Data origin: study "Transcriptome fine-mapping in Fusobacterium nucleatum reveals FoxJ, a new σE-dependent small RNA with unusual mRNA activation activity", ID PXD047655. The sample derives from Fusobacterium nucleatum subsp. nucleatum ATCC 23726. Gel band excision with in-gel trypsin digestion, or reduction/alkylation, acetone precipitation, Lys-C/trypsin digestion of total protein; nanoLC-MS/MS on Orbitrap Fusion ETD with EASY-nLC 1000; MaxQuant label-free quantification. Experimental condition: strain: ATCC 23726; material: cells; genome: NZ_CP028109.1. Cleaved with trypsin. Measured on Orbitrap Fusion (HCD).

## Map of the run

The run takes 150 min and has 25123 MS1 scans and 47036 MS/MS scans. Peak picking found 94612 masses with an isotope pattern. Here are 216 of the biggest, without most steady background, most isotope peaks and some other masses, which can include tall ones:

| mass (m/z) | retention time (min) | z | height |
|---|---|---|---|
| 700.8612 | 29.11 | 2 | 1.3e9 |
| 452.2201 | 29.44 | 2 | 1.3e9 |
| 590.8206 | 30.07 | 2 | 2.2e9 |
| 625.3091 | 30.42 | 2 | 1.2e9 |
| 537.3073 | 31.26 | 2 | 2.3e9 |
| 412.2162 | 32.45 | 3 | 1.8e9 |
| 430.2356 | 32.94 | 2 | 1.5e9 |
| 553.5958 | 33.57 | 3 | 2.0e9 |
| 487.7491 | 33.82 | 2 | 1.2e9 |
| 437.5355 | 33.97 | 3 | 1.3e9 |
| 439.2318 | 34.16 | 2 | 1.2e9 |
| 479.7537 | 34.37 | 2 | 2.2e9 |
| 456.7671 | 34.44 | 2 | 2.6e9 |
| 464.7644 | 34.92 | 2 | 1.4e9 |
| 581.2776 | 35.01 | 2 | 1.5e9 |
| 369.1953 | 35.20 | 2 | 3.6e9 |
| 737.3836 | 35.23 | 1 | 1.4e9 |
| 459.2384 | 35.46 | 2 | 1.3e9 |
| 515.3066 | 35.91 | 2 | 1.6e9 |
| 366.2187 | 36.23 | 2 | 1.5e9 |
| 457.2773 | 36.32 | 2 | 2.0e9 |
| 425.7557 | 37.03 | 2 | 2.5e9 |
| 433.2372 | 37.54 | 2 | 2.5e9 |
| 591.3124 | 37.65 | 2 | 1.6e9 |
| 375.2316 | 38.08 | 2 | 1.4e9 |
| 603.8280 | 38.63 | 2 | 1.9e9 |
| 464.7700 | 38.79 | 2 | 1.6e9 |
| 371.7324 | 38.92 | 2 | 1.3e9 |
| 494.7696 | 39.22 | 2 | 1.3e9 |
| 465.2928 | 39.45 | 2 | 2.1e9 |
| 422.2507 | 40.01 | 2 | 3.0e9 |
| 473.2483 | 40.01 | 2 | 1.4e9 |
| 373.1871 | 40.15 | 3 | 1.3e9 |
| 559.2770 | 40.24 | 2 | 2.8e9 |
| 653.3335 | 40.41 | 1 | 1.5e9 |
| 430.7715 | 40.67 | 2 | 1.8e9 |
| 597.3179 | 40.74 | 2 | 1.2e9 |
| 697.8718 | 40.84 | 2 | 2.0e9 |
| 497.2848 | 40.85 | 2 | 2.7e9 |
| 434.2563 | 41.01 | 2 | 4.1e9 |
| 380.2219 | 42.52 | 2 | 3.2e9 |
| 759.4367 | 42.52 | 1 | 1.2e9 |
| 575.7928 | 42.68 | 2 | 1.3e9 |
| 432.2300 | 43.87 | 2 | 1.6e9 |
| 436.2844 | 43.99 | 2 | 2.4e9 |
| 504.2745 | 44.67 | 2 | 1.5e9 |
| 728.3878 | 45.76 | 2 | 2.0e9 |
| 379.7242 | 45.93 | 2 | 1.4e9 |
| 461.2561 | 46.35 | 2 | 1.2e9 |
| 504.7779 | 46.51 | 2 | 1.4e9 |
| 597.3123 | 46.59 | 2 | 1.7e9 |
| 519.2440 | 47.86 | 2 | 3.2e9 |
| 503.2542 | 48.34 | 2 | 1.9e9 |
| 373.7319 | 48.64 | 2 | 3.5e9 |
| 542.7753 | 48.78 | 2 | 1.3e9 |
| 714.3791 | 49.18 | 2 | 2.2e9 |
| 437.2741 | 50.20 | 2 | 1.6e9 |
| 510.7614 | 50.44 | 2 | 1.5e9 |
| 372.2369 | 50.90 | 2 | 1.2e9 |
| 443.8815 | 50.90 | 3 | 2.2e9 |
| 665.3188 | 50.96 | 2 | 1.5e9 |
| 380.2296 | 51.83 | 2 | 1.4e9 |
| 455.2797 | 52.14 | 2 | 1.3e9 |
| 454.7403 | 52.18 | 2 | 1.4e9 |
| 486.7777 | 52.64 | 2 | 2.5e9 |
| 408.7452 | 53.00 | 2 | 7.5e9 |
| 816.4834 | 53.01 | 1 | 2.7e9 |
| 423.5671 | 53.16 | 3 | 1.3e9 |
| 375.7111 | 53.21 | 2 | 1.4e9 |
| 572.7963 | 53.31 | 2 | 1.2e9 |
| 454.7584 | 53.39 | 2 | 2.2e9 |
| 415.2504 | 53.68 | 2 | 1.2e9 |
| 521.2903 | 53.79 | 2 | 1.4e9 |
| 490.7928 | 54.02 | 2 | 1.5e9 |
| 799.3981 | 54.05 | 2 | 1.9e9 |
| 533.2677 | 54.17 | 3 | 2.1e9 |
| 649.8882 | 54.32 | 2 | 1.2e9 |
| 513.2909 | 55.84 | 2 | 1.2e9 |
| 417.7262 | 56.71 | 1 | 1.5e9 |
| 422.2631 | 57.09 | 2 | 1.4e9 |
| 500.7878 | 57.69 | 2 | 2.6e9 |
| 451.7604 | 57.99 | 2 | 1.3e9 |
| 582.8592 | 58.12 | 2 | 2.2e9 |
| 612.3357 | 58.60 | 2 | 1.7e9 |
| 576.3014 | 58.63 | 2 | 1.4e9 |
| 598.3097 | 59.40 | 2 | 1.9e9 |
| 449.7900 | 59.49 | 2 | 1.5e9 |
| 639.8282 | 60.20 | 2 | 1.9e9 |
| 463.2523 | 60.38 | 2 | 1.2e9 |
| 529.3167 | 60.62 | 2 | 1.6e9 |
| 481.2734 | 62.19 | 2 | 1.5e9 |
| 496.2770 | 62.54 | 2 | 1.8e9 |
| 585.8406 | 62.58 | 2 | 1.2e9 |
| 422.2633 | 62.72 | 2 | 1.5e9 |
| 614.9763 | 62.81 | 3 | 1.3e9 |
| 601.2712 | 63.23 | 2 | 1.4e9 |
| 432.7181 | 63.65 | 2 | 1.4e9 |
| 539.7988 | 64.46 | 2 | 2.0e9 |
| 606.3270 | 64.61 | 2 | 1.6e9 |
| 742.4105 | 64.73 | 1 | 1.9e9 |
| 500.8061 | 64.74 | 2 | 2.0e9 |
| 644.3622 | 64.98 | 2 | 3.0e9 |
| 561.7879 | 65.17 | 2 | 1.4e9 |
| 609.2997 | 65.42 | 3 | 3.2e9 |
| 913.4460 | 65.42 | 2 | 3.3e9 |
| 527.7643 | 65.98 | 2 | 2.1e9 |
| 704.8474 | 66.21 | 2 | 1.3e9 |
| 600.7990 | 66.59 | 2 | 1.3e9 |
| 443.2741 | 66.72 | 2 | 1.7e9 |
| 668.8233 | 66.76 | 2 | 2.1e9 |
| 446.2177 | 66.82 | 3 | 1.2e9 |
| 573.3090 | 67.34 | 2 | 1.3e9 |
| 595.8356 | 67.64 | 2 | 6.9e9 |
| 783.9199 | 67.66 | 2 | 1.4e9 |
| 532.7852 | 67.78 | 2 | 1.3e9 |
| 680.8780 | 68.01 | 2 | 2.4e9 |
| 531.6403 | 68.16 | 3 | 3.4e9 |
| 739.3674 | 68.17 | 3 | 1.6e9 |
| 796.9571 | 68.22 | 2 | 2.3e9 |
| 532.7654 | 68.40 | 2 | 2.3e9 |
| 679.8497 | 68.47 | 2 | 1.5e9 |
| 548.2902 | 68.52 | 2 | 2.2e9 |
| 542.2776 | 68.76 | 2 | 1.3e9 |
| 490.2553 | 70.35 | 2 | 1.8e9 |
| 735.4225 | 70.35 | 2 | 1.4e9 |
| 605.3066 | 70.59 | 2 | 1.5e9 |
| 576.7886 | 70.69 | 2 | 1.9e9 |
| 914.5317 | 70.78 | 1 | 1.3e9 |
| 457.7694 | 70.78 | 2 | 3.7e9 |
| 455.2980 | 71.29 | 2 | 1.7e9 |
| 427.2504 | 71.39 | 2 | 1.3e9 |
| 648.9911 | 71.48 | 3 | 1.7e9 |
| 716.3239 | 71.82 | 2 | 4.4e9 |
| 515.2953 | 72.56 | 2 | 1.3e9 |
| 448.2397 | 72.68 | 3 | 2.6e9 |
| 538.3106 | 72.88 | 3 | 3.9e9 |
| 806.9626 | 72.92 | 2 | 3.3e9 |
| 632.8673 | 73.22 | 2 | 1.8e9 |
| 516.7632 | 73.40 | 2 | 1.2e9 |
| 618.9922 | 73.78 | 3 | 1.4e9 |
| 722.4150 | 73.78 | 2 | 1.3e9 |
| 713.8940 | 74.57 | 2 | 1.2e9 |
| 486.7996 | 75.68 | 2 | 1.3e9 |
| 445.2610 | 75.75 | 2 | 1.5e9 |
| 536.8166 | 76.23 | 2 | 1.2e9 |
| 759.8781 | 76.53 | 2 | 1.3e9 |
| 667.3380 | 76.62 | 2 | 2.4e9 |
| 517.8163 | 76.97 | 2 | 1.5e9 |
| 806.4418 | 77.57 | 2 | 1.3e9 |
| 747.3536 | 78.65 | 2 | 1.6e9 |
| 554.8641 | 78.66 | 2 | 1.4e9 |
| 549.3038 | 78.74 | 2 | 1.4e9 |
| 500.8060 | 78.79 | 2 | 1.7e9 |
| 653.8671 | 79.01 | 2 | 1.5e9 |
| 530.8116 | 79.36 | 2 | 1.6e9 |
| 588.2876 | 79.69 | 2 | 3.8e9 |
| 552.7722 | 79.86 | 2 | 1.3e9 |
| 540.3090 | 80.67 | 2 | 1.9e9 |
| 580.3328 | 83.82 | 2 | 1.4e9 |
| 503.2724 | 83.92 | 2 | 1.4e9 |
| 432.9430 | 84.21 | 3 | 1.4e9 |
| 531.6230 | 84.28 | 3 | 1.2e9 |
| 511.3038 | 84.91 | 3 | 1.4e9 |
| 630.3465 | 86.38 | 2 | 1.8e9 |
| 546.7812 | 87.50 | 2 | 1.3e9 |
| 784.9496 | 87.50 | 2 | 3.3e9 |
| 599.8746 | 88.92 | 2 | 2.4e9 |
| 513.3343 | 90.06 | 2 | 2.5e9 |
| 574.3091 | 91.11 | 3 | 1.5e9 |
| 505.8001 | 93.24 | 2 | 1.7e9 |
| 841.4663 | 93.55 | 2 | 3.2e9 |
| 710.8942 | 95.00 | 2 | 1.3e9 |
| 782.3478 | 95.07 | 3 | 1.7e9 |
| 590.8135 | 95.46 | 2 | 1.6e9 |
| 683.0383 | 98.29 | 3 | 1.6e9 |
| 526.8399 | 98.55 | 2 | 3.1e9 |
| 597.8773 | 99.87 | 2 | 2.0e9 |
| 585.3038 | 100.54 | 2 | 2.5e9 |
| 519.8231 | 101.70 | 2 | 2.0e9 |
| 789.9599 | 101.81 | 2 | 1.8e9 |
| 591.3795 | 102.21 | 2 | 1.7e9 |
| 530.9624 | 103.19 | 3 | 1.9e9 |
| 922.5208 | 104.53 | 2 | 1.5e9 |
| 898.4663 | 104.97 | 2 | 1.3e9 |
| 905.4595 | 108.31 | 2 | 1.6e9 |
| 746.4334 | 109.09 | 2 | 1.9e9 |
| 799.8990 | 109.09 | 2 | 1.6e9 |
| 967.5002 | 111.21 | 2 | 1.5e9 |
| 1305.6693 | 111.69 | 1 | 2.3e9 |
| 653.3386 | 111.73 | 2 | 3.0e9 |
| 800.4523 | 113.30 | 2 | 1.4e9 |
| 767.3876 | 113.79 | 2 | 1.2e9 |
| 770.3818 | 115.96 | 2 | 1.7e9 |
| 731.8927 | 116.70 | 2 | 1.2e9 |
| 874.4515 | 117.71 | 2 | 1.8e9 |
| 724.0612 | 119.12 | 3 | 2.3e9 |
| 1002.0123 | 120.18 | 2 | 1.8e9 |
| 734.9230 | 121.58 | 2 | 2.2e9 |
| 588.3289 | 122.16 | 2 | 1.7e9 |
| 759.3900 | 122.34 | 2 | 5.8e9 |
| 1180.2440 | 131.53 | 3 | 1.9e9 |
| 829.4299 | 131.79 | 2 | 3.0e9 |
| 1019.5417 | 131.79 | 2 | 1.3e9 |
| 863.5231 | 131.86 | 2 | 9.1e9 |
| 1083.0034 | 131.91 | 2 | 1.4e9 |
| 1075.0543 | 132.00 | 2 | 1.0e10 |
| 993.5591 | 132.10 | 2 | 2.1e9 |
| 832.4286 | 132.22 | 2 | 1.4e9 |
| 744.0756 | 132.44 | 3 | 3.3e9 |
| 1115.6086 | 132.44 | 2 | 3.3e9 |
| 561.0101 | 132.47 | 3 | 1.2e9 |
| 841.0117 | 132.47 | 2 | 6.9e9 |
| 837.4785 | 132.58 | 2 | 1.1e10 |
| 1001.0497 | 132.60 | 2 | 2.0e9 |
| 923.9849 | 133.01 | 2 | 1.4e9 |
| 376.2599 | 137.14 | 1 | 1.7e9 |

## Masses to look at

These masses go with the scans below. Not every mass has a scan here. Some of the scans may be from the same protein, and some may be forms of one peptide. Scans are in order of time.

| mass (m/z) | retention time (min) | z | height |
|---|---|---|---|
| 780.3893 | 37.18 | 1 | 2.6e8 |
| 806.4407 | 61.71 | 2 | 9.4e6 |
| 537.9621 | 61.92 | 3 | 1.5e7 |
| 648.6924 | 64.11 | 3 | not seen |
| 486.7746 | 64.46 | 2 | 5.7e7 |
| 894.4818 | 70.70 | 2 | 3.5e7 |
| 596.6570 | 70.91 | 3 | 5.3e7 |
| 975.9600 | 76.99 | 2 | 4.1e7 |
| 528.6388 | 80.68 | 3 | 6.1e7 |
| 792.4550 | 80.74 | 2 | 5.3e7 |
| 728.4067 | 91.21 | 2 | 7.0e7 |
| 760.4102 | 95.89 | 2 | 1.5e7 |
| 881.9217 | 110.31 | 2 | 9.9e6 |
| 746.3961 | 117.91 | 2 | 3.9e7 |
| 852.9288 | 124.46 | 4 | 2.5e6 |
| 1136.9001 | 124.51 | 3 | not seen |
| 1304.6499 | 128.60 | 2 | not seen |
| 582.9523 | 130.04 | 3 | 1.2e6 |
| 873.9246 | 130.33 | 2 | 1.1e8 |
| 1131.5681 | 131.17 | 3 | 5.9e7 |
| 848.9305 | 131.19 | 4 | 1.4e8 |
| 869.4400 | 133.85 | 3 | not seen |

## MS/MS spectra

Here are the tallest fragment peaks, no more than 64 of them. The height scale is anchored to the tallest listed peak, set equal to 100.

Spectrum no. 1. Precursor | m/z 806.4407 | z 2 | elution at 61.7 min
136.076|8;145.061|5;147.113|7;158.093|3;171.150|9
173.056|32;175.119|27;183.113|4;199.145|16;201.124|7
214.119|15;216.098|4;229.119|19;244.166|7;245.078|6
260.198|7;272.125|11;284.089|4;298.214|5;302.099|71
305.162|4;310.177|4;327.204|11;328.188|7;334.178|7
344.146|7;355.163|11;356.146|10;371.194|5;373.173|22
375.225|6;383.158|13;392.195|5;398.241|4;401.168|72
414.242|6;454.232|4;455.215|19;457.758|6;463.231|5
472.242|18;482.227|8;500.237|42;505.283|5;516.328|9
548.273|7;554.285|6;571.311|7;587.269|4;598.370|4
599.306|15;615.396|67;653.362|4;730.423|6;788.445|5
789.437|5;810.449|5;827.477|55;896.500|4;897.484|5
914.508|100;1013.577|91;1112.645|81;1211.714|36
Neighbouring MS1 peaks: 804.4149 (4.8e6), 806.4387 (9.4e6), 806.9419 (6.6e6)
Potential peptides:
- GDEVVVVSPDVGGVKR (99%)
Source protein: Ribose-phosphate pyrophosphokinase (prs, Q8RHM2)
Fragment matches: 175.119 is y(1); 516.328 is y(5); 615.396 is y(6); 730.423 is y(7); 827.477 is y(8); 414.242 is y(8)++; 914.508 is y(9); 457.758 is y(9)++; 1013.577 is y(10); 1112.645 is y(11); 1211.714 is y(12); 173.056 is b(2); 302.099 is b(3); 401.168 is b(4); 500.237 is b(5); 599.306 is b(6); 158.093 is y(1)-NH3; 598.370 is y(6)-NH3; 810.449 is y(8)-NH3; 896.500 is y(9)-H2O; 897.484 is y(9)-NH3; 284.089 is b(3)-H2O; 383.158 is b(4)-H2O; 482.227 is b(5)-H2O; 145.061 is a(2); 373.173 is a(4); 472.242 is a(5); 571.311 is a(6); 171.150 is VV-CO internal; 199.145 is VV internal; 201.124 is EV-CO internal; 214.119 is VGG internal; 229.119 is EV internal; 245.078 is DE internal; 272.125 is DVG internal; 298.214 is VVV internal; 310.177 is EVV-H2O internal; 328.188 is EVV internal; 344.146 is DEV internal

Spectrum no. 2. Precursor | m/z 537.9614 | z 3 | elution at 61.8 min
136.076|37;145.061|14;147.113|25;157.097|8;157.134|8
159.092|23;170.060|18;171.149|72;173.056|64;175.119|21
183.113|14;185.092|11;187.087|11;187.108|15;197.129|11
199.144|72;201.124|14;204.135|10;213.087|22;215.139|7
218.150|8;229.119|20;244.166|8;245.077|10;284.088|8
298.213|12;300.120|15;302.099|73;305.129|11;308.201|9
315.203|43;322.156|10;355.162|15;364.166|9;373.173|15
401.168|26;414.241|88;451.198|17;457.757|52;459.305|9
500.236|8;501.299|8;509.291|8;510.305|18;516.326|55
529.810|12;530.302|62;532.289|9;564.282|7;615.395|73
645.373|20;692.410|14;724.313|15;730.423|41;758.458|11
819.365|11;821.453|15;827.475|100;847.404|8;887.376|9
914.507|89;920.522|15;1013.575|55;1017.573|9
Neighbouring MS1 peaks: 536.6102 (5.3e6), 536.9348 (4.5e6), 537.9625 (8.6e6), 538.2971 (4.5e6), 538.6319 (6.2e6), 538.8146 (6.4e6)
Same neutral mass as scan 1, in a different charge state and at about the same time. Shared peaks include that scan's y(5), y(6), y(7), y(8), y(8)++, y(9), y(9)++ and y(10).
Potential peptides:
- GDEVVVVSPDVGGVKR (99%)
Source protein: Ribose-phosphate pyrophosphokinase (prs, Q8RHM2)
Fragment matches: 175.119 is y(1); 459.305 is y(4); 516.326 is y(5); 615.395 is y(6); 308.201 is y(6)++; 730.423 is y(7); 827.475 is y(8); 414.241 is y(8)++; 914.507 is y(9); 457.757 is y(9)++; 1013.575 is y(10); 173.056 is b(2); 302.099 is b(3); 401.168 is b(4); 500.236 is b(5); 284.088 is b(3)-H2O; 145.061 is a(2); 373.173 is a(4); 532.289 is precursor-NH3+++; 157.097 is VG internal; 171.149 is VV-CO internal; 185.092 is SP internal; 187.108 is VS internal; 199.144 is VV internal; 201.124 is EV-CO internal; 213.087 is PD internal; 229.119 is EV internal; 245.077 is DE internal; 298.213 is VVV internal; 300.120 is SPD internal

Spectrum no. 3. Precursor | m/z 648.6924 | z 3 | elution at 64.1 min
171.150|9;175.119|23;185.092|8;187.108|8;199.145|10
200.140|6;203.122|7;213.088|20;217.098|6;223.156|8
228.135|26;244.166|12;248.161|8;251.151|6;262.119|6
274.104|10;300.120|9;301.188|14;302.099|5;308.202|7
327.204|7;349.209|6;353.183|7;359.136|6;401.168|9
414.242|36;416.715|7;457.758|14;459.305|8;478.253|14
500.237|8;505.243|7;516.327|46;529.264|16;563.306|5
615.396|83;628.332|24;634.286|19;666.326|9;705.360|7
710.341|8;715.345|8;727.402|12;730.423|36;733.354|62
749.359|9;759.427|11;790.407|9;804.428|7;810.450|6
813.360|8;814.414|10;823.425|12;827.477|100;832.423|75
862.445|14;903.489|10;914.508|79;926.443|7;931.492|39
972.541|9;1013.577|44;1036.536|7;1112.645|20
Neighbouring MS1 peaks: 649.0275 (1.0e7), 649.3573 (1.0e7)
Against scan 1, this peptide measures about 332.19 Da heavier. Recurring here: that scan's y(6), y(7), y(8), y(8)++, y(9), y(9)++, y(10) and y(11). Moved by the same mass: scan 1's b(2) to 505.243 (b(5) here), b(3) to 634.286 (b(6) here), b(4) to 733.354 (b(7) here), b(5) to 832.423 (b(8) here), b(6) to 931.492 (b(9) here).
Potential peptides:
- GFKGDEVVVVSPDVGGVKR (99%)
Source protein: Ribose-phosphate pyrophosphokinase (prs, Q8RHM2)
Fragment matches: 175.119 is y(1); 459.305 is y(4); 516.327 is y(5); 615.396 is y(6); 308.202 is y(6)++; 730.423 is y(7); 827.477 is y(8); 414.242 is y(8)++; 914.508 is y(9); 457.758 is y(9)++; 1013.577 is y(10); 1112.645 is y(11); 505.243 is b(5); 634.286 is b(6); 733.354 is b(7); 832.423 is b(8); 416.715 is b(8)++; 931.492 is b(9); 810.450 is y(8)-NH3; 715.345 is b(7)-H2O; 814.414 is b(8)-H2O; 705.360 is a(7); 804.428 is a(8); 972.541 is precursor++; 171.150 is VV-CO internal; 185.092 is SP internal; 187.108 is VS internal; 199.145 is VV internal; 213.088 is PD internal; 300.120 is SPD internal; 302.099 is GDE internal; 401.168 is GDEV internal

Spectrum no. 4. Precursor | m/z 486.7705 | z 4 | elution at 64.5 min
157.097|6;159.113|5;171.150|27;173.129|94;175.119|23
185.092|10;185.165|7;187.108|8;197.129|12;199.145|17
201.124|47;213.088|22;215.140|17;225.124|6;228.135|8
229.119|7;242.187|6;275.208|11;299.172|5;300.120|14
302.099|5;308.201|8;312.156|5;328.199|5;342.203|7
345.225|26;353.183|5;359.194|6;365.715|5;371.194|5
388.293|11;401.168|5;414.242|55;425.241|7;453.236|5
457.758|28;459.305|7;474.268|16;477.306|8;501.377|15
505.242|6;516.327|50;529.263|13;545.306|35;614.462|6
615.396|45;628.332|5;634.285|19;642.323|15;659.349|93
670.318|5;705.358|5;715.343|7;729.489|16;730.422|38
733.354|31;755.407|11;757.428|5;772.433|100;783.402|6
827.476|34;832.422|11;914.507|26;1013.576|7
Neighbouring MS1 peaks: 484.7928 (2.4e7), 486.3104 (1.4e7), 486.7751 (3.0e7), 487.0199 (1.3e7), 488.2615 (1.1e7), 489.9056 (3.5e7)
Same neutral mass as scan 3, at another charge and at about the same time. Shared peaks include that scan's y(6), y(6)++, y(7), y(8), y(8)++, y(9), y(9)++ and y(10).
Potential peptides:
- GFKGDEVVVVSPDVGGVKR (99%)
Source protein: Ribose-phosphate pyrophosphokinase (prs, Q8RHM2)
Fragment matches: 175.119 is y(1); 459.305 is y(4); 516.327 is y(5); 615.396 is y(6); 308.201 is y(6)++; 730.422 is y(7); 365.715 is y(7)++; 827.476 is y(8); 414.242 is y(8)++; 914.507 is y(9); 457.758 is y(9)++; 1013.576 is y(10); 505.242 is b(5); 634.285 is b(6); 733.354 is b(7); 832.422 is b(8); 715.343 is b(7)-H2O; 705.358 is a(7); 300.120 is SPD internal; 302.099 is GDE internal; 312.156 is PDV internal; 401.168 is GDEV internal
Further peaks fit a co-eluting peptide: SLLNAEGIR (2+, m/z 486.78): 201.124 is b(2); 345.225 is y(3); 474.268 is y(4); 545.306 is y(5); 628.332 is b(6); 659.349 is y(6); 772.433 is y(7)

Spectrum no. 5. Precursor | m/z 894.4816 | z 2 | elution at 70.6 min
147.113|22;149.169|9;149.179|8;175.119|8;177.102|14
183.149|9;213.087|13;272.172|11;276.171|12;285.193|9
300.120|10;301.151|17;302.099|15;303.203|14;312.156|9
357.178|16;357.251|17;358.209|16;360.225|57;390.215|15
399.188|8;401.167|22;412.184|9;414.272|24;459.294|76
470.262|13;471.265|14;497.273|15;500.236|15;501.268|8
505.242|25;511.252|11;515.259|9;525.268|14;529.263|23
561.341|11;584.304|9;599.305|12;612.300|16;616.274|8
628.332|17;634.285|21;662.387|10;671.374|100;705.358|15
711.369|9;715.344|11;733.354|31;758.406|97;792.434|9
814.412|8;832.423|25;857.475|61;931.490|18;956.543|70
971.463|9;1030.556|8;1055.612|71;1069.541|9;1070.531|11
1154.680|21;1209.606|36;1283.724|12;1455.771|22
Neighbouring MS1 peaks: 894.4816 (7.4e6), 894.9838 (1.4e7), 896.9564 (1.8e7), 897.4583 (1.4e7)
Against scan 4, this peptide measures about 156.10 Da lighter. Shared peaks include that scan's b(5), b(6), b(7) and b(8). Shifted by that mass: that scan's y(4) to 303.203 (y(3) here), y(5) to 360.225 (y(4) here), y(6) to 459.294 (y(5) here), y(8) to 671.374 (y(7) here), y(9) to 758.406 (y(8) here).
Potential peptides:
- GFKGDEVVVVSPDVGGVK (99%)
Source protein: Ribose-phosphate pyrophosphokinase (prs, Q8RHM2)
Fragment matches: 147.113 is y(1); 303.203 is y(3); 360.225 is y(4); 459.294 is y(5); 671.374 is y(7); 758.406 is y(8); 857.475 is y(9); 956.543 is y(10); 1055.612 is y(11); 1154.680 is y(12); 1283.724 is y(13); 1455.771 is y(15); 792.434 is y(16)++; 390.215 is b(4); 505.242 is b(5); 634.285 is b(6); 733.354 is b(7); 832.423 is b(8); 931.490 is b(9); 1030.556 is b(10); 285.193 is y(3)-H2O; 470.262 is y(10)-NH3++; 616.274 is b(6)-H2O; 715.344 is b(7)-H2O; 814.412 is b(8)-H2O; 177.102 is a(2); 705.358 is a(7); 213.087 is PD internal; 276.171 is FK internal; 300.120 is SPD internal; 301.151 is KGD internal; 302.099 is GDE internal; 312.156 is PDV internal; 399.188 is VSPD internal; 401.167 is GDEV internal; 525.268 is PDVGGV internal

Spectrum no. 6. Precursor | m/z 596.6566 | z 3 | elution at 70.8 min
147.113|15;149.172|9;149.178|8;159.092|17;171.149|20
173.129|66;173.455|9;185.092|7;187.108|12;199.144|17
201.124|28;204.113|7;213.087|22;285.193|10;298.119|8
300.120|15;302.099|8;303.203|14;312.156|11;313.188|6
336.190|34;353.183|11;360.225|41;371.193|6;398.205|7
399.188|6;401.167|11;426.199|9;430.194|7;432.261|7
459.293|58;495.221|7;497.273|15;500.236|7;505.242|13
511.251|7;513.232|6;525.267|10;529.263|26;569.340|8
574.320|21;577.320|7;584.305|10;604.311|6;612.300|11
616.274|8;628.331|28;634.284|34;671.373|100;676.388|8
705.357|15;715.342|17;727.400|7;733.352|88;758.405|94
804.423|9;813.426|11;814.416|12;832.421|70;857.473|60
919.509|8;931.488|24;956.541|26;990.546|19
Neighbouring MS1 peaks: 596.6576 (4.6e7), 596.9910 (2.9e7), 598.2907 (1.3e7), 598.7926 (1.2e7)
The same neutral mass as scan 5, in a different charge state and at about the same time. The peaks in common include that scan's y(1), y(3), y(4), y(5), y(7), y(8), y(9) and y(10).
Potential peptides:
- GFKGDEVVVVSPDVGGVK (99%)
Source protein: Ribose-phosphate pyrophosphokinase (prs, Q8RHM2)
Fragment matches: 147.113 is y(1); 303.203 is y(3); 360.225 is y(4); 459.293 is y(5); 574.320 is y(6); 671.373 is y(7); 336.190 is y(7)++; 758.405 is y(8); 857.473 is y(9); 956.541 is y(10); 505.242 is b(5); 634.284 is b(6); 733.352 is b(7); 832.421 is b(8); 931.488 is b(9); 285.193 is y(3)-H2O; 371.193 is y(8)-NH3++; 616.274 is b(6)-H2O; 715.342 is b(7)-H2O; 814.416 is b(8)-H2O; 705.357 is a(7); 804.423 is a(8); 171.149 is VV-CO internal; 185.092 is SP internal; 187.108 is VS internal; 199.144 is VV internal; 213.087 is PD internal; 300.120 is SPD internal; 302.099 is GDE internal; 312.156 is PDV internal; 313.188 is VGGV internal; 399.188 is VSPD internal; 401.167 is GDEV internal; 426.199 is PDVGG internal; 430.194 is KGDE internal; 525.267 is PDVGGV internal

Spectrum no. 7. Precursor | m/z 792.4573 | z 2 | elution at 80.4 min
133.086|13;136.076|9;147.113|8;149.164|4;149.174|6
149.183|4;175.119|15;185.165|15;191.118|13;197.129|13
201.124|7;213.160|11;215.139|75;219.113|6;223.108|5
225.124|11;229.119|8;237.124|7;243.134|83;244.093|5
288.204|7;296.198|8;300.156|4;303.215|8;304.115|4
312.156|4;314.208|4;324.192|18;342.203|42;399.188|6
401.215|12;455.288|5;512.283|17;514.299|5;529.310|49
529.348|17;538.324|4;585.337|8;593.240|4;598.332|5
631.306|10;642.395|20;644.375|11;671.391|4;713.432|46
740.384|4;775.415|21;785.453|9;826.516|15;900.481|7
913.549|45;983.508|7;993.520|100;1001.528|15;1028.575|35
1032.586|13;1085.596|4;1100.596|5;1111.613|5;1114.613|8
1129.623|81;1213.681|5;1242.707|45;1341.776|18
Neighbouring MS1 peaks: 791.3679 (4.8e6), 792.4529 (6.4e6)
Potential peptides:
- EIVITDSIALPERK (99%)
Source protein: Ribose-phosphate pyrophosphokinase (prs, Q8RHM2)
Fragment matches: 147.113 is y(1); 303.215 is y(2); 529.310 is y(4); 642.395 is y(5); 713.432 is y(6); 826.516 is y(7); 913.549 is y(8); 1028.575 is y(9); 1129.623 is y(10); 1242.707 is y(11); 1341.776 is y(12); 671.391 is y(12)++; 243.134 is b(2); 342.203 is b(3); 455.288 is b(4); 512.283 is y(4)-NH3; 1111.613 is y(10)-H2O; 225.124 is b(2)-H2O; 324.192 is b(3)-H2O; 538.324 is b(5)-H2O; 740.384 is b(7)-H2O; 215.139 is a(2); 314.208 is a(3); 185.165 is IV-CO internal; 201.124 is SI internal; 213.160 is IV internal; 304.115 is TDS internal

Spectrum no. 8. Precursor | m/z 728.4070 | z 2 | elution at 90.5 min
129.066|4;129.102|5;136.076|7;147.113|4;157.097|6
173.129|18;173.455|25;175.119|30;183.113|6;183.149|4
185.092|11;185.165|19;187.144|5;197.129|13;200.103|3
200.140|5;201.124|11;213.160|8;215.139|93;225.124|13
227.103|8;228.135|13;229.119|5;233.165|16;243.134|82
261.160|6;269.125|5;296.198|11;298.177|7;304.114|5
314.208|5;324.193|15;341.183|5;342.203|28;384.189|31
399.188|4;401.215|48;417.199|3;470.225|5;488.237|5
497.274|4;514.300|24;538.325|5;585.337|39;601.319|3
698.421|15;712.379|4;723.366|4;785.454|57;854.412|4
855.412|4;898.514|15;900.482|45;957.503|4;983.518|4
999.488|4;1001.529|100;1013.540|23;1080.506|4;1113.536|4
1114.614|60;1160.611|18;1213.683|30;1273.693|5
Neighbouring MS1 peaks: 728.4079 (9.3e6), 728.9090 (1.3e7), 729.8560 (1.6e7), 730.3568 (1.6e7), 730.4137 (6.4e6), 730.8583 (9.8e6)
Compared with scan 7, the neutral mass is about 128.10 Da lighter. Shared peaks include that scan's b(2) and b(3). Moved by the same mass: scan 7's y(2) to 175.119 (y(1) here), y(4) to 401.215 (y(3) here), y(5) to 514.300 (y(4) here), y(6) to 585.337 (y(5) here), y(7) to 698.421 (y(6) here).
Potential peptides:
- EIVITDSIALPER (99%)
Source protein: Ribose-phosphate pyrophosphokinase (prs, Q8RHM2)
Fragment matches: 175.119 is y(1); 401.215 is y(3); 514.300 is y(4); 585.337 is y(5); 698.421 is y(6); 785.454 is y(7); 900.482 is y(8); 1001.529 is y(9); 1114.614 is y(10); 1213.683 is y(11); 243.134 is b(2); 342.203 is b(3); 384.189 is y(3)-NH3; 497.274 is y(4)-NH3; 983.518 is y(9)-H2O; 225.124 is b(2)-H2O; 324.193 is b(3)-H2O; 538.325 is b(5)-H2O; 215.139 is a(2); 314.208 is a(3); 173.129 is SI-CO internal; 183.113 is SI-H2O internal; 185.165 is IV-CO internal; 201.124 is SI internal; 213.160 is IV internal; 227.103 is PE internal; 304.114 is TDS internal; 417.199 is ITDS internal

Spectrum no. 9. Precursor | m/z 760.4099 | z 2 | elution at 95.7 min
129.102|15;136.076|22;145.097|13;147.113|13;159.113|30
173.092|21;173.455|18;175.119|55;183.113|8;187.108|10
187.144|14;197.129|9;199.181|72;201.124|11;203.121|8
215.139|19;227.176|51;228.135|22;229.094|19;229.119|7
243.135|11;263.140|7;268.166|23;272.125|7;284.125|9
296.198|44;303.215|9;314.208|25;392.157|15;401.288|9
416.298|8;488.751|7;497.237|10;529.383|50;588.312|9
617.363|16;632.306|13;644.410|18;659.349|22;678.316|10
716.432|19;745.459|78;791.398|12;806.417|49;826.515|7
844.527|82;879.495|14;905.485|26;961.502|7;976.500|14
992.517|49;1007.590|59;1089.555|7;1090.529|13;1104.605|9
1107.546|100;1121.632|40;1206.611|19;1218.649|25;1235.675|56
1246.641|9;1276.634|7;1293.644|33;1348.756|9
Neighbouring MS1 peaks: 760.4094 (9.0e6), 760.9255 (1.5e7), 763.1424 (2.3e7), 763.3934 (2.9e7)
Potential peptides:
- ILSVDSVFANAIDR (99%)
Source protein: Ribose-phosphate pyrophosphokinase (prs, Q8RHM2)
Fragment matches: 175.119 is y(1); 588.312 is y(5); 659.349 is y(6); 806.417 is y(7); 905.485 is y(8); 992.517 is y(9); 1107.546 is y(10); 1206.611 is y(11); 1293.644 is y(12); 227.176 is b(2); 314.208 is b(3); 296.198 is b(3)-H2O; 199.181 is a(2)
Further peaks fit a co-eluting peptide: ATINNYVTDLLRK (2+, m/z 760.93): 147.113 is y(1); 173.092 is b(2); 303.215 is y(2); 416.298 is y(3); 529.383 is y(4); 644.410 is y(5); 745.459 is y(6); 844.527 is y(7); 1007.590 is y(8); 1121.632 is y(9); 1235.675 is y(10); 1348.756 is y(11)

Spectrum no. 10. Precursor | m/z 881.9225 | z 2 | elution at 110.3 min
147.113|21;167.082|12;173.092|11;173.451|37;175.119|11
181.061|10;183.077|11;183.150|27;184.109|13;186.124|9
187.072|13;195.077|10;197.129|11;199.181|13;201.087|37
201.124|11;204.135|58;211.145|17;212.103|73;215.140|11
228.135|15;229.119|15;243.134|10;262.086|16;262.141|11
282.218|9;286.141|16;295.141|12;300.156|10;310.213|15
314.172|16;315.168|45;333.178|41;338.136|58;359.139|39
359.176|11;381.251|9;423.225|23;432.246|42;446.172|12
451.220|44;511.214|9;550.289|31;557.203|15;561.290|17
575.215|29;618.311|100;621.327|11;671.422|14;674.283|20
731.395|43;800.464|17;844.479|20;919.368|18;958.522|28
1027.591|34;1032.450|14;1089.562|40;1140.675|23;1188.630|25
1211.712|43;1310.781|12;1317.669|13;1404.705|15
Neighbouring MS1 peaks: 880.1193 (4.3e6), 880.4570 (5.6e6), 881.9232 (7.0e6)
Potential peptides:
- PNM[Oxidation]SEVMNLIGEVEGK (99%)
Source protein: Ribose-phosphate pyrophosphokinase (prs, Q8RHM2)
Fragment matches: 147.113 is y(1); 204.135 is y(2); 333.178 is y(3); 432.246 is y(4); 561.290 is y(5); 618.311 is y(6); 731.395 is y(7); 844.479 is y(8); 958.522 is y(9); 1089.562 is y(10); 1188.630 is y(11); 1317.669 is y(12); 1404.705 is y(13); 212.103 is b(2); 359.139 is b(3); 446.172 is b(4); 575.215 is b(5); 674.283 is b(6); 919.368 is b(8); 1032.450 is b(9); 186.124 is y(2)-H2O; 315.168 is y(3)-H2O; 195.077 is b(2)-NH3; 295.141 is b(3)-CH4SO; 511.214 is b(5)-CH4SO; 557.203 is b(5)-H2O; 184.109 is a(2); 187.072 is GE internal; 201.124 is EV-CO internal; 228.135 is NL internal; 229.119 is EV internal; 262.086 is NM[Oxidation] internal; 286.141 is GEV internal; 300.156 is IGE internal; 359.176 is MNL internal

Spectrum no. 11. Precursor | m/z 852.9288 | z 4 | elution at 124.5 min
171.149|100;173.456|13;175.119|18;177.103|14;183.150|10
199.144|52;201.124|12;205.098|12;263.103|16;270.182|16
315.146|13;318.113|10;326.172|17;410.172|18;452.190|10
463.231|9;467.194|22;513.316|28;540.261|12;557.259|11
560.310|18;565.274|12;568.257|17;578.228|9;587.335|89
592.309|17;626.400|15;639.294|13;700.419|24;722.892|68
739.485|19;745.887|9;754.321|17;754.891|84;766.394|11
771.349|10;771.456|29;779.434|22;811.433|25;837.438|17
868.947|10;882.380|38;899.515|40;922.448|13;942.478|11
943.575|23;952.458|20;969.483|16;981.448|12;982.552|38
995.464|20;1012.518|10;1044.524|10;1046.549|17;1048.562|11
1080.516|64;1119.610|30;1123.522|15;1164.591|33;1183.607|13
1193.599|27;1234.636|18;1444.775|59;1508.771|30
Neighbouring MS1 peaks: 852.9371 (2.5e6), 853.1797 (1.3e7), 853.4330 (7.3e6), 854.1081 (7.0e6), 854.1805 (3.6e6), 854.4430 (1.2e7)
Potential peptides:
- VVAMDLHADQIQGFFDIPLDHM[Oxidation]QALPLMAR (99%)
Source protein: Ribose-phosphate pyrophosphokinase (prs, Q8RHM2)
Fragment matches: 175.119 is y(1); 587.335 is y(5); 700.419 is y(6); 771.456 is y(7); 899.515 is y(8); 1046.549 is y(9); 1183.607 is y(10); 592.309 is y(10)++; 1508.771 is y(13); 754.891 is y(13)++; 811.433 is y(14)++; 868.947 is y(15)++; 942.478 is y(16)++; 1044.524 is y(18)++; 199.144 is b(2); 270.182 is b(3); 766.394 is b(7); 837.438 is b(8); 952.458 is b(9); 1080.516 is b(10); 1193.599 is b(11); 982.552 is y(9)-CH4SO; 1119.610 is y(10)-CH4SO; 560.310 is y(10)-CH4SO++; 1234.636 is y(11)-CH4SO; 1444.775 is y(13)-CH4SO; 722.892 is y(13)-CH4SO++; 745.887 is y(13)-H2O++; 779.434 is y(14)-CH4SO++; 171.149 is a(2); 177.103 is GF-CO internal; 205.098 is GF internal; 263.103 is FD internal; 318.113 is AMD internal; 326.172 is DIP internal; 410.172 is FFD internal; 452.190 is HADQ internal; 463.231 is PLDH internal; 467.194 is GFFD internal

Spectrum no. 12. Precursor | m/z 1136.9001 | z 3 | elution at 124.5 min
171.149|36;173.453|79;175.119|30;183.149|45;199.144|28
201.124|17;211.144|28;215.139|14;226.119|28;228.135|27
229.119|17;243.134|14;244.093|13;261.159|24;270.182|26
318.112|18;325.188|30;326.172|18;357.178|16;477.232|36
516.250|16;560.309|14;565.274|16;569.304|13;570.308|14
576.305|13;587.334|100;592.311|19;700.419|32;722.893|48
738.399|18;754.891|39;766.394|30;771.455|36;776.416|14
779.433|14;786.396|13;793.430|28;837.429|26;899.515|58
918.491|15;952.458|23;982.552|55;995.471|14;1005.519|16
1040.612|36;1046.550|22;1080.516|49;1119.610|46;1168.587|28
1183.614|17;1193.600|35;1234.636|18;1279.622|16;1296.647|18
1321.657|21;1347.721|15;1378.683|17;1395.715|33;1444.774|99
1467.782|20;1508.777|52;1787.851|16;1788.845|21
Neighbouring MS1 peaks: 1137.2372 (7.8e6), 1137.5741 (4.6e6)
The same neutral mass as scan 11, in a different charge state and at about the same time. Shared peaks include scan 11's y(6), y(7), y(8), y(9), y(10), y(10)++, y(13) and y(13)++.
Potential peptides:
- VVAMDLHADQIQGFFDIPLDHM[Oxidation]QALPLMAR (99%)
Source protein: Ribose-phosphate pyrophosphokinase (prs, Q8RHM2)
Fragment matches: 175.119 is y(1); 587.334 is y(5); 700.419 is y(6); 771.455 is y(7); 899.515 is y(8); 1046.550 is y(9); 1183.614 is y(10); 592.311 is y(10)++; 1508.777 is y(13); 754.891 is y(13)++; 199.144 is b(2); 270.182 is b(3); 516.250 is b(5); 766.394 is b(7); 837.429 is b(8); 952.458 is b(9); 1080.516 is b(10); 1193.600 is b(11); 1321.657 is b(12); 1378.683 is b(13); 1787.851 is b(16); 570.308 is y(5)-NH3; 982.552 is y(9)-CH4SO; 1119.610 is y(10)-CH4SO; 560.309 is y(10)-CH4SO++; 1234.636 is y(11)-CH4SO; 1347.721 is y(12)-CH4SO; 1444.774 is y(13)-CH4SO; 722.893 is y(13)-CH4SO++; 171.149 is a(2); 738.399 is a(7); 183.149 is IP-CO internal; 201.124 is DL-CO internal; 211.144 is IP internal; 229.119 is DL internal; 244.093 is DQ internal; 318.112 is AMD internal; 326.172 is DIP internal; 357.178 is DQI internal; 1788.845 is b(16) iso1

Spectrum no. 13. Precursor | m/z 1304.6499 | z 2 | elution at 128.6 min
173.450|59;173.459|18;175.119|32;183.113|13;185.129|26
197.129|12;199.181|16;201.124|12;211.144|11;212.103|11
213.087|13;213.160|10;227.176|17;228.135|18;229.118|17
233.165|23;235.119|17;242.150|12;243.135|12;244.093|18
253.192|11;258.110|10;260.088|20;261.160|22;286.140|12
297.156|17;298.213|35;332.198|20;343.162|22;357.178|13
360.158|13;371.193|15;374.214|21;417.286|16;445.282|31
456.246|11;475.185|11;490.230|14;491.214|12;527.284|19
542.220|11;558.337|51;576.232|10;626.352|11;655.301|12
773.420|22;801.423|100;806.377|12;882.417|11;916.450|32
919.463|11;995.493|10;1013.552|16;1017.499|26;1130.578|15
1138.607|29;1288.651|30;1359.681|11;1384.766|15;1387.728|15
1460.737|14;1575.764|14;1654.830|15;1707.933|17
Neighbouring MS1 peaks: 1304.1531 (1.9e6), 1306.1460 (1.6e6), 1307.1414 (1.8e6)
Potential peptides:
- IAIFIDDMIDTAGTITN[Deamidated]GADAIAQR via the M+1 peak (80%)
Source protein: Ribose-phosphate pyrophosphokinase (prs, Q8RHM2), if the peptide is right
Fragment matches: 175.119 is y(1); 374.214 is y(3); 558.337 is y(5); 801.423 is y(8); 916.450 is y(9); 1017.499 is y(10); 1130.578 is y(11); 1288.651 is y(13); 1359.681 is y(14); 1460.737 is y(15); 1575.764 is y(16); 185.129 is b(2); 298.213 is b(3); 445.282 is b(4); 919.463 is b(8); 417.286 is a(4); 244.093 is N[Deamidated]GA internal; 258.110 is ADA internal; 332.198 is AIF internal; 360.158 is DMI internal; 371.193 is ADAI internal; 475.185 is IDDM internal; 491.214 is FIDD internal

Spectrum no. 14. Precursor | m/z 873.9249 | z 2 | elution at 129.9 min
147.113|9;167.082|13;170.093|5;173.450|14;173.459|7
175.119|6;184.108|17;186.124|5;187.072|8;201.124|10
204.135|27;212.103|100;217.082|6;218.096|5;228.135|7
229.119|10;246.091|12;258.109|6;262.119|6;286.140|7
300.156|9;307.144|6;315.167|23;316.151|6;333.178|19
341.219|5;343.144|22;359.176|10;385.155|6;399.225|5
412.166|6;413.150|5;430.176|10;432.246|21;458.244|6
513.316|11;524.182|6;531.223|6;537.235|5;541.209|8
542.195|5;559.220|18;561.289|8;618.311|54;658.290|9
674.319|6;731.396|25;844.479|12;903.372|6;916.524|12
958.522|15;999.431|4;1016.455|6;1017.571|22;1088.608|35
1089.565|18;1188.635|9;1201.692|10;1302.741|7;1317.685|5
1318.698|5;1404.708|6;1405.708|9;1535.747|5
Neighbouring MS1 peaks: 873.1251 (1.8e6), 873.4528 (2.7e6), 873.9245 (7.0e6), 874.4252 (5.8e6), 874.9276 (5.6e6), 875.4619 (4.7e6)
Compared with scan 10, the neutral mass is about 16.00 Da lighter. The peaks in common include that scan's y(6), y(7), y(8), y(9), y(10), y(11), y(12) and y(13). Moved by the same mass: scan 10's b(3) to 343.144, b(4) to 430.176, b(5) to 559.220, b(6) to 658.290, b(8) to 903.372.
Potential peptides:
- PNMSEVMNLIGEVEGK (99%)
Source protein: Ribose-phosphate pyrophosphokinase (prs, Q8RHM2)
Fragment matches: 147.113 is y(1); 204.135 is y(2); 333.178 is y(3); 432.246 is y(4); 561.289 is y(5); 618.311 is y(6); 731.396 is y(7); 844.479 is y(8); 958.522 is y(9); 1089.565 is y(10); 1188.635 is y(11); 1317.685 is y(12); 1404.708 is y(13); 1535.747 is y(14); 212.103 is b(2); 343.144 is b(3); 430.176 is b(4); 559.220 is b(5); 658.290 is b(6); 903.372 is b(8); 1016.455 is b(9); 186.124 is y(2)-H2O; 315.167 is y(3)-H2O; 316.151 is y(3)-NH3; 412.166 is b(4)-H2O; 413.150 is b(4)-NH3; 541.209 is b(5)-H2O; 542.195 is b(5)-NH3; 999.431 is b(9)-NH3; 184.108 is a(2); 531.223 is a(5); 187.072 is GE internal; 201.124 is EV-CO internal; 217.082 is SE internal; 218.096 is NM-CO internal; 228.135 is NL internal; 229.119 is EV internal; 246.091 is NM internal; 286.140 is GEV internal; 300.156 is IGE internal; 341.219 is NLI internal; 359.176 is MNL internal; 399.225 is IGEV internal; 458.244 is VMNL internal; 1318.698 is y(12) iso1; 1405.708 is y(13) iso1

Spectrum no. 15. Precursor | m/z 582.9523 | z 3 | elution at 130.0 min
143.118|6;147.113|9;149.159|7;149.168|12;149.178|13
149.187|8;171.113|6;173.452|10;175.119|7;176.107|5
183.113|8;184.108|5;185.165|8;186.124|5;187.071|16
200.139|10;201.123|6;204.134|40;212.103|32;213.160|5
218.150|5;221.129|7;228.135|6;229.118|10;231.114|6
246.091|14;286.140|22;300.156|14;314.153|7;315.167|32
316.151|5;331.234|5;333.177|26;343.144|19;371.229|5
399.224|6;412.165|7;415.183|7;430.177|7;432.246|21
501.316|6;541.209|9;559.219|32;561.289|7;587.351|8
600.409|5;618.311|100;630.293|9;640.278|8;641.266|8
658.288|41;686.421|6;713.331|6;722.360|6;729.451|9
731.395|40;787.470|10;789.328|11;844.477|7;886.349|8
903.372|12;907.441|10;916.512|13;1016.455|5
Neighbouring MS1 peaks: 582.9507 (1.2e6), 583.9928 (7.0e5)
The same neutral mass as scan 14, at another charge and at about the same time. Shared peaks include scan 14's y(1), y(2), y(3), y(4), y(5), y(6), y(7) and y(8).
Potential peptides:
- PNMSEVMNLIGEVEGK (99%)
Source protein: Ribose-phosphate pyrophosphokinase (prs, Q8RHM2)
Fragment matches: 147.113 is y(1); 204.134 is y(2); 333.177 is y(3); 432.246 is y(4); 561.289 is y(5); 618.311 is y(6); 731.395 is y(7); 844.477 is y(8); 212.103 is b(2); 343.144 is b(3); 430.177 is b(4); 559.219 is b(5); 658.288 is b(6); 789.328 is b(7); 903.372 is b(8); 1016.455 is b(9); 186.124 is y(2)-H2O; 315.167 is y(3)-H2O; 316.151 is y(3)-NH3; 412.165 is b(4)-H2O; 541.209 is b(5)-H2O; 640.278 is b(6)-H2O; 641.266 is b(6)-NH3; 886.349 is b(8)-NH3; 184.108 is a(2); 630.293 is a(6); 143.118 is IG-CO internal; 171.113 is IG internal; 187.071 is GE internal; 200.139 is NL-CO internal; 201.123 is EV-CO internal; 228.135 is NL internal; 229.118 is EV internal; 246.091 is NM internal; 286.140 is GEV internal; 300.156 is IGE internal; 399.224 is IGEV internal; 415.183 is GEVE internal

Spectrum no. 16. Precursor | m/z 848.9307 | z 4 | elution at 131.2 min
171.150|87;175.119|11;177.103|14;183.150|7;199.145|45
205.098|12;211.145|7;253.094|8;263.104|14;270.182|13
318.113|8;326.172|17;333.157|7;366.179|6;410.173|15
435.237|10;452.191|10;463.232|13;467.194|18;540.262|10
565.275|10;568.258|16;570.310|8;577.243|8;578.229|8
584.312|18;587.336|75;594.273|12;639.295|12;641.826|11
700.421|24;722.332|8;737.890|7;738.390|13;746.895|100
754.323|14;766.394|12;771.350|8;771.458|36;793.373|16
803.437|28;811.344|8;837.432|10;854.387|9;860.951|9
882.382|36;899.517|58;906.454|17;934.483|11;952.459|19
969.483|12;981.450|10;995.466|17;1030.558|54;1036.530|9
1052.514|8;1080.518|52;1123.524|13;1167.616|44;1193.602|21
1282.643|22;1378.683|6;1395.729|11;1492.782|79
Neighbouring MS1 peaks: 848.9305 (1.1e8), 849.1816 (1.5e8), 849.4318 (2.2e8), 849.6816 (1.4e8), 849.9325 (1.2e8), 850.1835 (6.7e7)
Compared with scan 12, this peptide measures about 15.98 Da lighter. Recurring here: scan 12's b(10), b(11), b(13), y(1), y(5), y(6), y(7) and y(8). Moved by the same mass, divided by the ion's charge: scan 12's y(9) to 1030.558, y(10) to 1167.616, y(10)++ to 584.312, y(13) to 1492.782, y(13)++ to 746.895.
Potential peptides:
- VVAMDLHADQIQGFFDIPLDHMQALPLMAR (99%)
Source protein: Ribose-phosphate pyrophosphokinase (prs, Q8RHM2)
Fragment matches: 175.119 is y(1); 587.336 is y(5); 700.421 is y(6); 771.458 is y(7); 899.517 is y(8); 1030.558 is y(9); 1167.616 is y(10); 584.312 is y(10)++; 1282.643 is y(11); 641.826 is y(11)++; 1395.729 is y(12); 1492.782 is y(13); 746.895 is y(13)++; 803.437 is y(14)++; 860.951 is y(15)++; 934.483 is y(16)++; 1036.530 is y(18)++; 199.145 is b(2); 270.182 is b(3); 766.394 is b(7); 837.432 is b(8); 952.459 is b(9); 1080.518 is b(10); 1193.602 is b(11); 1378.683 is b(13); 570.310 is y(5)-NH3; 737.890 is y(13)-H2O++; 171.150 is a(2); 177.103 is GF-CO internal; 183.150 is IP-CO internal; 205.098 is GF internal; 211.145 is IP internal; 253.094 is DH internal; 263.104 is FD internal; 318.113 is AMD internal; 326.172 is DIP internal; 333.157 is QGF internal; 366.179 is DLH internal; 410.173 is FFD internal; 452.191 is HADQ internal; 463.232 is PLDH internal; 467.194 is GFFD internal; 594.273 is PLDHM internal; 722.332 is PLDHMQ internal; 738.390 is y(13)-H2O++ iso1

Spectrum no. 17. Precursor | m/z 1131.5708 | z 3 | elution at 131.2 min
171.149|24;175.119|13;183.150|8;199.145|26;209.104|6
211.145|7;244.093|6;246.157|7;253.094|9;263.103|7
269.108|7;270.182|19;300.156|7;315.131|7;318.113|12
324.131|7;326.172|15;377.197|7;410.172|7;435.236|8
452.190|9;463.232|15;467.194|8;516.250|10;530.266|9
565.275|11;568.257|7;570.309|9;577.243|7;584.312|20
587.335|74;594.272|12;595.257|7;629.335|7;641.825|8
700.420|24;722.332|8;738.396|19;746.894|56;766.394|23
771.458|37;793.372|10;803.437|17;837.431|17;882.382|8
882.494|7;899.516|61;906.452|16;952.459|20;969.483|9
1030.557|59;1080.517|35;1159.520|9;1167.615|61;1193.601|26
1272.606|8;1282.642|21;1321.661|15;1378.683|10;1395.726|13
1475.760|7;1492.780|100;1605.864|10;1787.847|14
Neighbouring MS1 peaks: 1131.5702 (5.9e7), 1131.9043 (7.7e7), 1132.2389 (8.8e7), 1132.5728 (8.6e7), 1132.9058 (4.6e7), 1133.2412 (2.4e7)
The same neutral mass as scan 16, at another charge and at about the same time. Recurring here: scan 16's y(10), y(10)++, y(11), y(11)++, y(12), y(13), y(13)++ and y(14)++.
Potential peptides:
- VVAMDLHADQIQGFFDIPLDHMQALPLMAR (99%)
Source protein: Ribose-phosphate pyrophosphokinase (prs, Q8RHM2)
Fragment matches: 175.119 is y(1); 246.157 is y(2); 377.197 is y(3); 587.335 is y(5); 700.420 is y(6); 771.458 is y(7); 899.516 is y(8); 1030.557 is y(9); 1167.615 is y(10); 584.312 is y(10)++; 1282.642 is y(11); 641.825 is y(11)++; 1395.726 is y(12); 1492.780 is y(13); 746.894 is y(13)++; 1605.864 is y(14); 803.437 is y(14)++; 199.145 is b(2); 270.182 is b(3); 516.250 is b(5); 629.335 is b(6); 766.394 is b(7); 837.431 is b(8); 952.459 is b(9); 1080.517 is b(10); 1193.601 is b(11); 1321.661 is b(12); 1378.683 is b(13); 1787.847 is b(16); 570.309 is y(5)-NH3; 882.494 is y(8)-NH3; 1475.760 is y(13)-NH3; 171.149 is a(2); 738.396 is a(7); 183.150 is IP-CO internal; 209.104 is HA internal; 211.145 is IP internal; 244.093 is DQ internal; 253.094 is DH internal; 263.103 is FD internal; 269.108 is HM internal; 315.131 is ADQ internal; 318.113 is AMD internal; 324.131 is HAD internal; 326.172 is DIP internal; 410.172 is FFD internal; 452.190 is HADQ internal; 463.232 is PLDH internal; 467.194 is GFFD internal; 594.272 is PLDHM internal; 722.332 is PLDHMQ internal

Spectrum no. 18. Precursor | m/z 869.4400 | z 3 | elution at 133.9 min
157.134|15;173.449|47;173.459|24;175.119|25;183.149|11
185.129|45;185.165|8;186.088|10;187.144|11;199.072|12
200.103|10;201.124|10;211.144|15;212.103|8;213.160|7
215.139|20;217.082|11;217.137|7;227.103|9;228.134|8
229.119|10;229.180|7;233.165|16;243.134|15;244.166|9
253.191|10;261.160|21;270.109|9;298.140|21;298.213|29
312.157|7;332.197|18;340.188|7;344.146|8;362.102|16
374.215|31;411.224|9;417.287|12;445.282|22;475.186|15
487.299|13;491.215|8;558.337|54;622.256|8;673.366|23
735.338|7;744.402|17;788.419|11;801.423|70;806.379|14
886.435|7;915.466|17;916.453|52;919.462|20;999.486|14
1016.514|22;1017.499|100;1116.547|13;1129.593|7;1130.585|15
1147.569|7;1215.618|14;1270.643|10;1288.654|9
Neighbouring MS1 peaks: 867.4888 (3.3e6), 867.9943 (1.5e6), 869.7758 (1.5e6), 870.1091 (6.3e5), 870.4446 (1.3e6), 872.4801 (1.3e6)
Potential peptides:
- IAIFIDDMIDTAGTITNGADAIAQR (99%)
Source protein: Ribose-phosphate pyrophosphokinase (prs, Q8RHM2)
Fragment matches: 175.119 is y(1); 374.215 is y(3); 487.299 is y(4); 558.337 is y(5); 673.366 is y(6); 744.402 is y(7); 801.423 is y(8); 915.466 is y(9); 1016.514 is y(10); 1129.593 is y(11); 185.129 is b(2); 298.213 is b(3); 445.282 is b(4); 788.419 is b(7); 919.462 is b(8); 1147.569 is b(10); 999.486 is y(10)-NH3; 1270.643 is y(13)-NH3; 157.134 is a(2); 417.287 is a(4); 332.197 is AIF internal; 344.146 is IDD internal; 362.102 is DDM internal; 475.186 is IDDM internal; 491.215 is FIDD internal

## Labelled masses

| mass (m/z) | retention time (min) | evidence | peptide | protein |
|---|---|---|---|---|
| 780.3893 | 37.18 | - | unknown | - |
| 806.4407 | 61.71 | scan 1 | GDEVVVVSPDVGGVKR | prs |
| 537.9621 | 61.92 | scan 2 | GDEVVVVSPDVGGVKR | prs |
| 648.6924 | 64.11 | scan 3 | GFKGDEVVVVSPDVGGVKR | prs |
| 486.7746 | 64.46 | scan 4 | GFKGDEVVVVSPDVGGVKR | prs |
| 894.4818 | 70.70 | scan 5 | GFKGDEVVVVSPDVGGVK | prs |
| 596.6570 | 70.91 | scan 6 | GFKGDEVVVVSPDVGGVK | prs |
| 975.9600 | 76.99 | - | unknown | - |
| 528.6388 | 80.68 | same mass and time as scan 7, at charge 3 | EIVITDSIALPERK | prs |
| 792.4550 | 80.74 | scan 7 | EIVITDSIALPERK | prs |
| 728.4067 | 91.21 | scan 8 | EIVITDSIALPER | prs |
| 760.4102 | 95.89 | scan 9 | ILSVDSVFANAIDR | prs |
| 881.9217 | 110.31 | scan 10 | PNM[Oxidation]SEVMNLIGEVEGK | prs |
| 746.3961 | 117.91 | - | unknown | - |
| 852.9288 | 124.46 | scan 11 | VVAMDLHADQIQGFFDIPLDHM[Oxidation]QALPLMAR | prs |
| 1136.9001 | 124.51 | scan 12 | VVAMDLHADQIQGFFDIPLDHM[Oxidation]QALPLMAR | prs |
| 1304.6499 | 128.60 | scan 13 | IAIFIDDMIDTAGTITN[Deamidated]GADAIAQR via the M+1 peak (uncertain) | prs, if the peptide is right |
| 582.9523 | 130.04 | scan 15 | PNMSEVMNLIGEVEGK | prs |
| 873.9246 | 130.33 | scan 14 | PNMSEVMNLIGEVEGK | prs |
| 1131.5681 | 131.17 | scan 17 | VVAMDLHADQIQGFFDIPLDHMQALPLMAR | prs |
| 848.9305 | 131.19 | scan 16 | VVAMDLHADQIQGFFDIPLDHMQALPLMAR | prs |
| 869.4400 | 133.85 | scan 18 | IAIFIDDMIDTAGTITNGADAIAQR | prs |

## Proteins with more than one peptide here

- Scans 1, 2, 3, 4, 5, 6, 7, 8, 9, 10, 11, 12, 14, 15, 16, 17 and 18: 9 peptides of Ribose-phosphate pyrophosphokinase (prs, Q8RHM2). These scans cover residues 127-156, 162-180, 202-242, 271-284 and 291-304 of its 316 residues. Scan 13 may belong here too.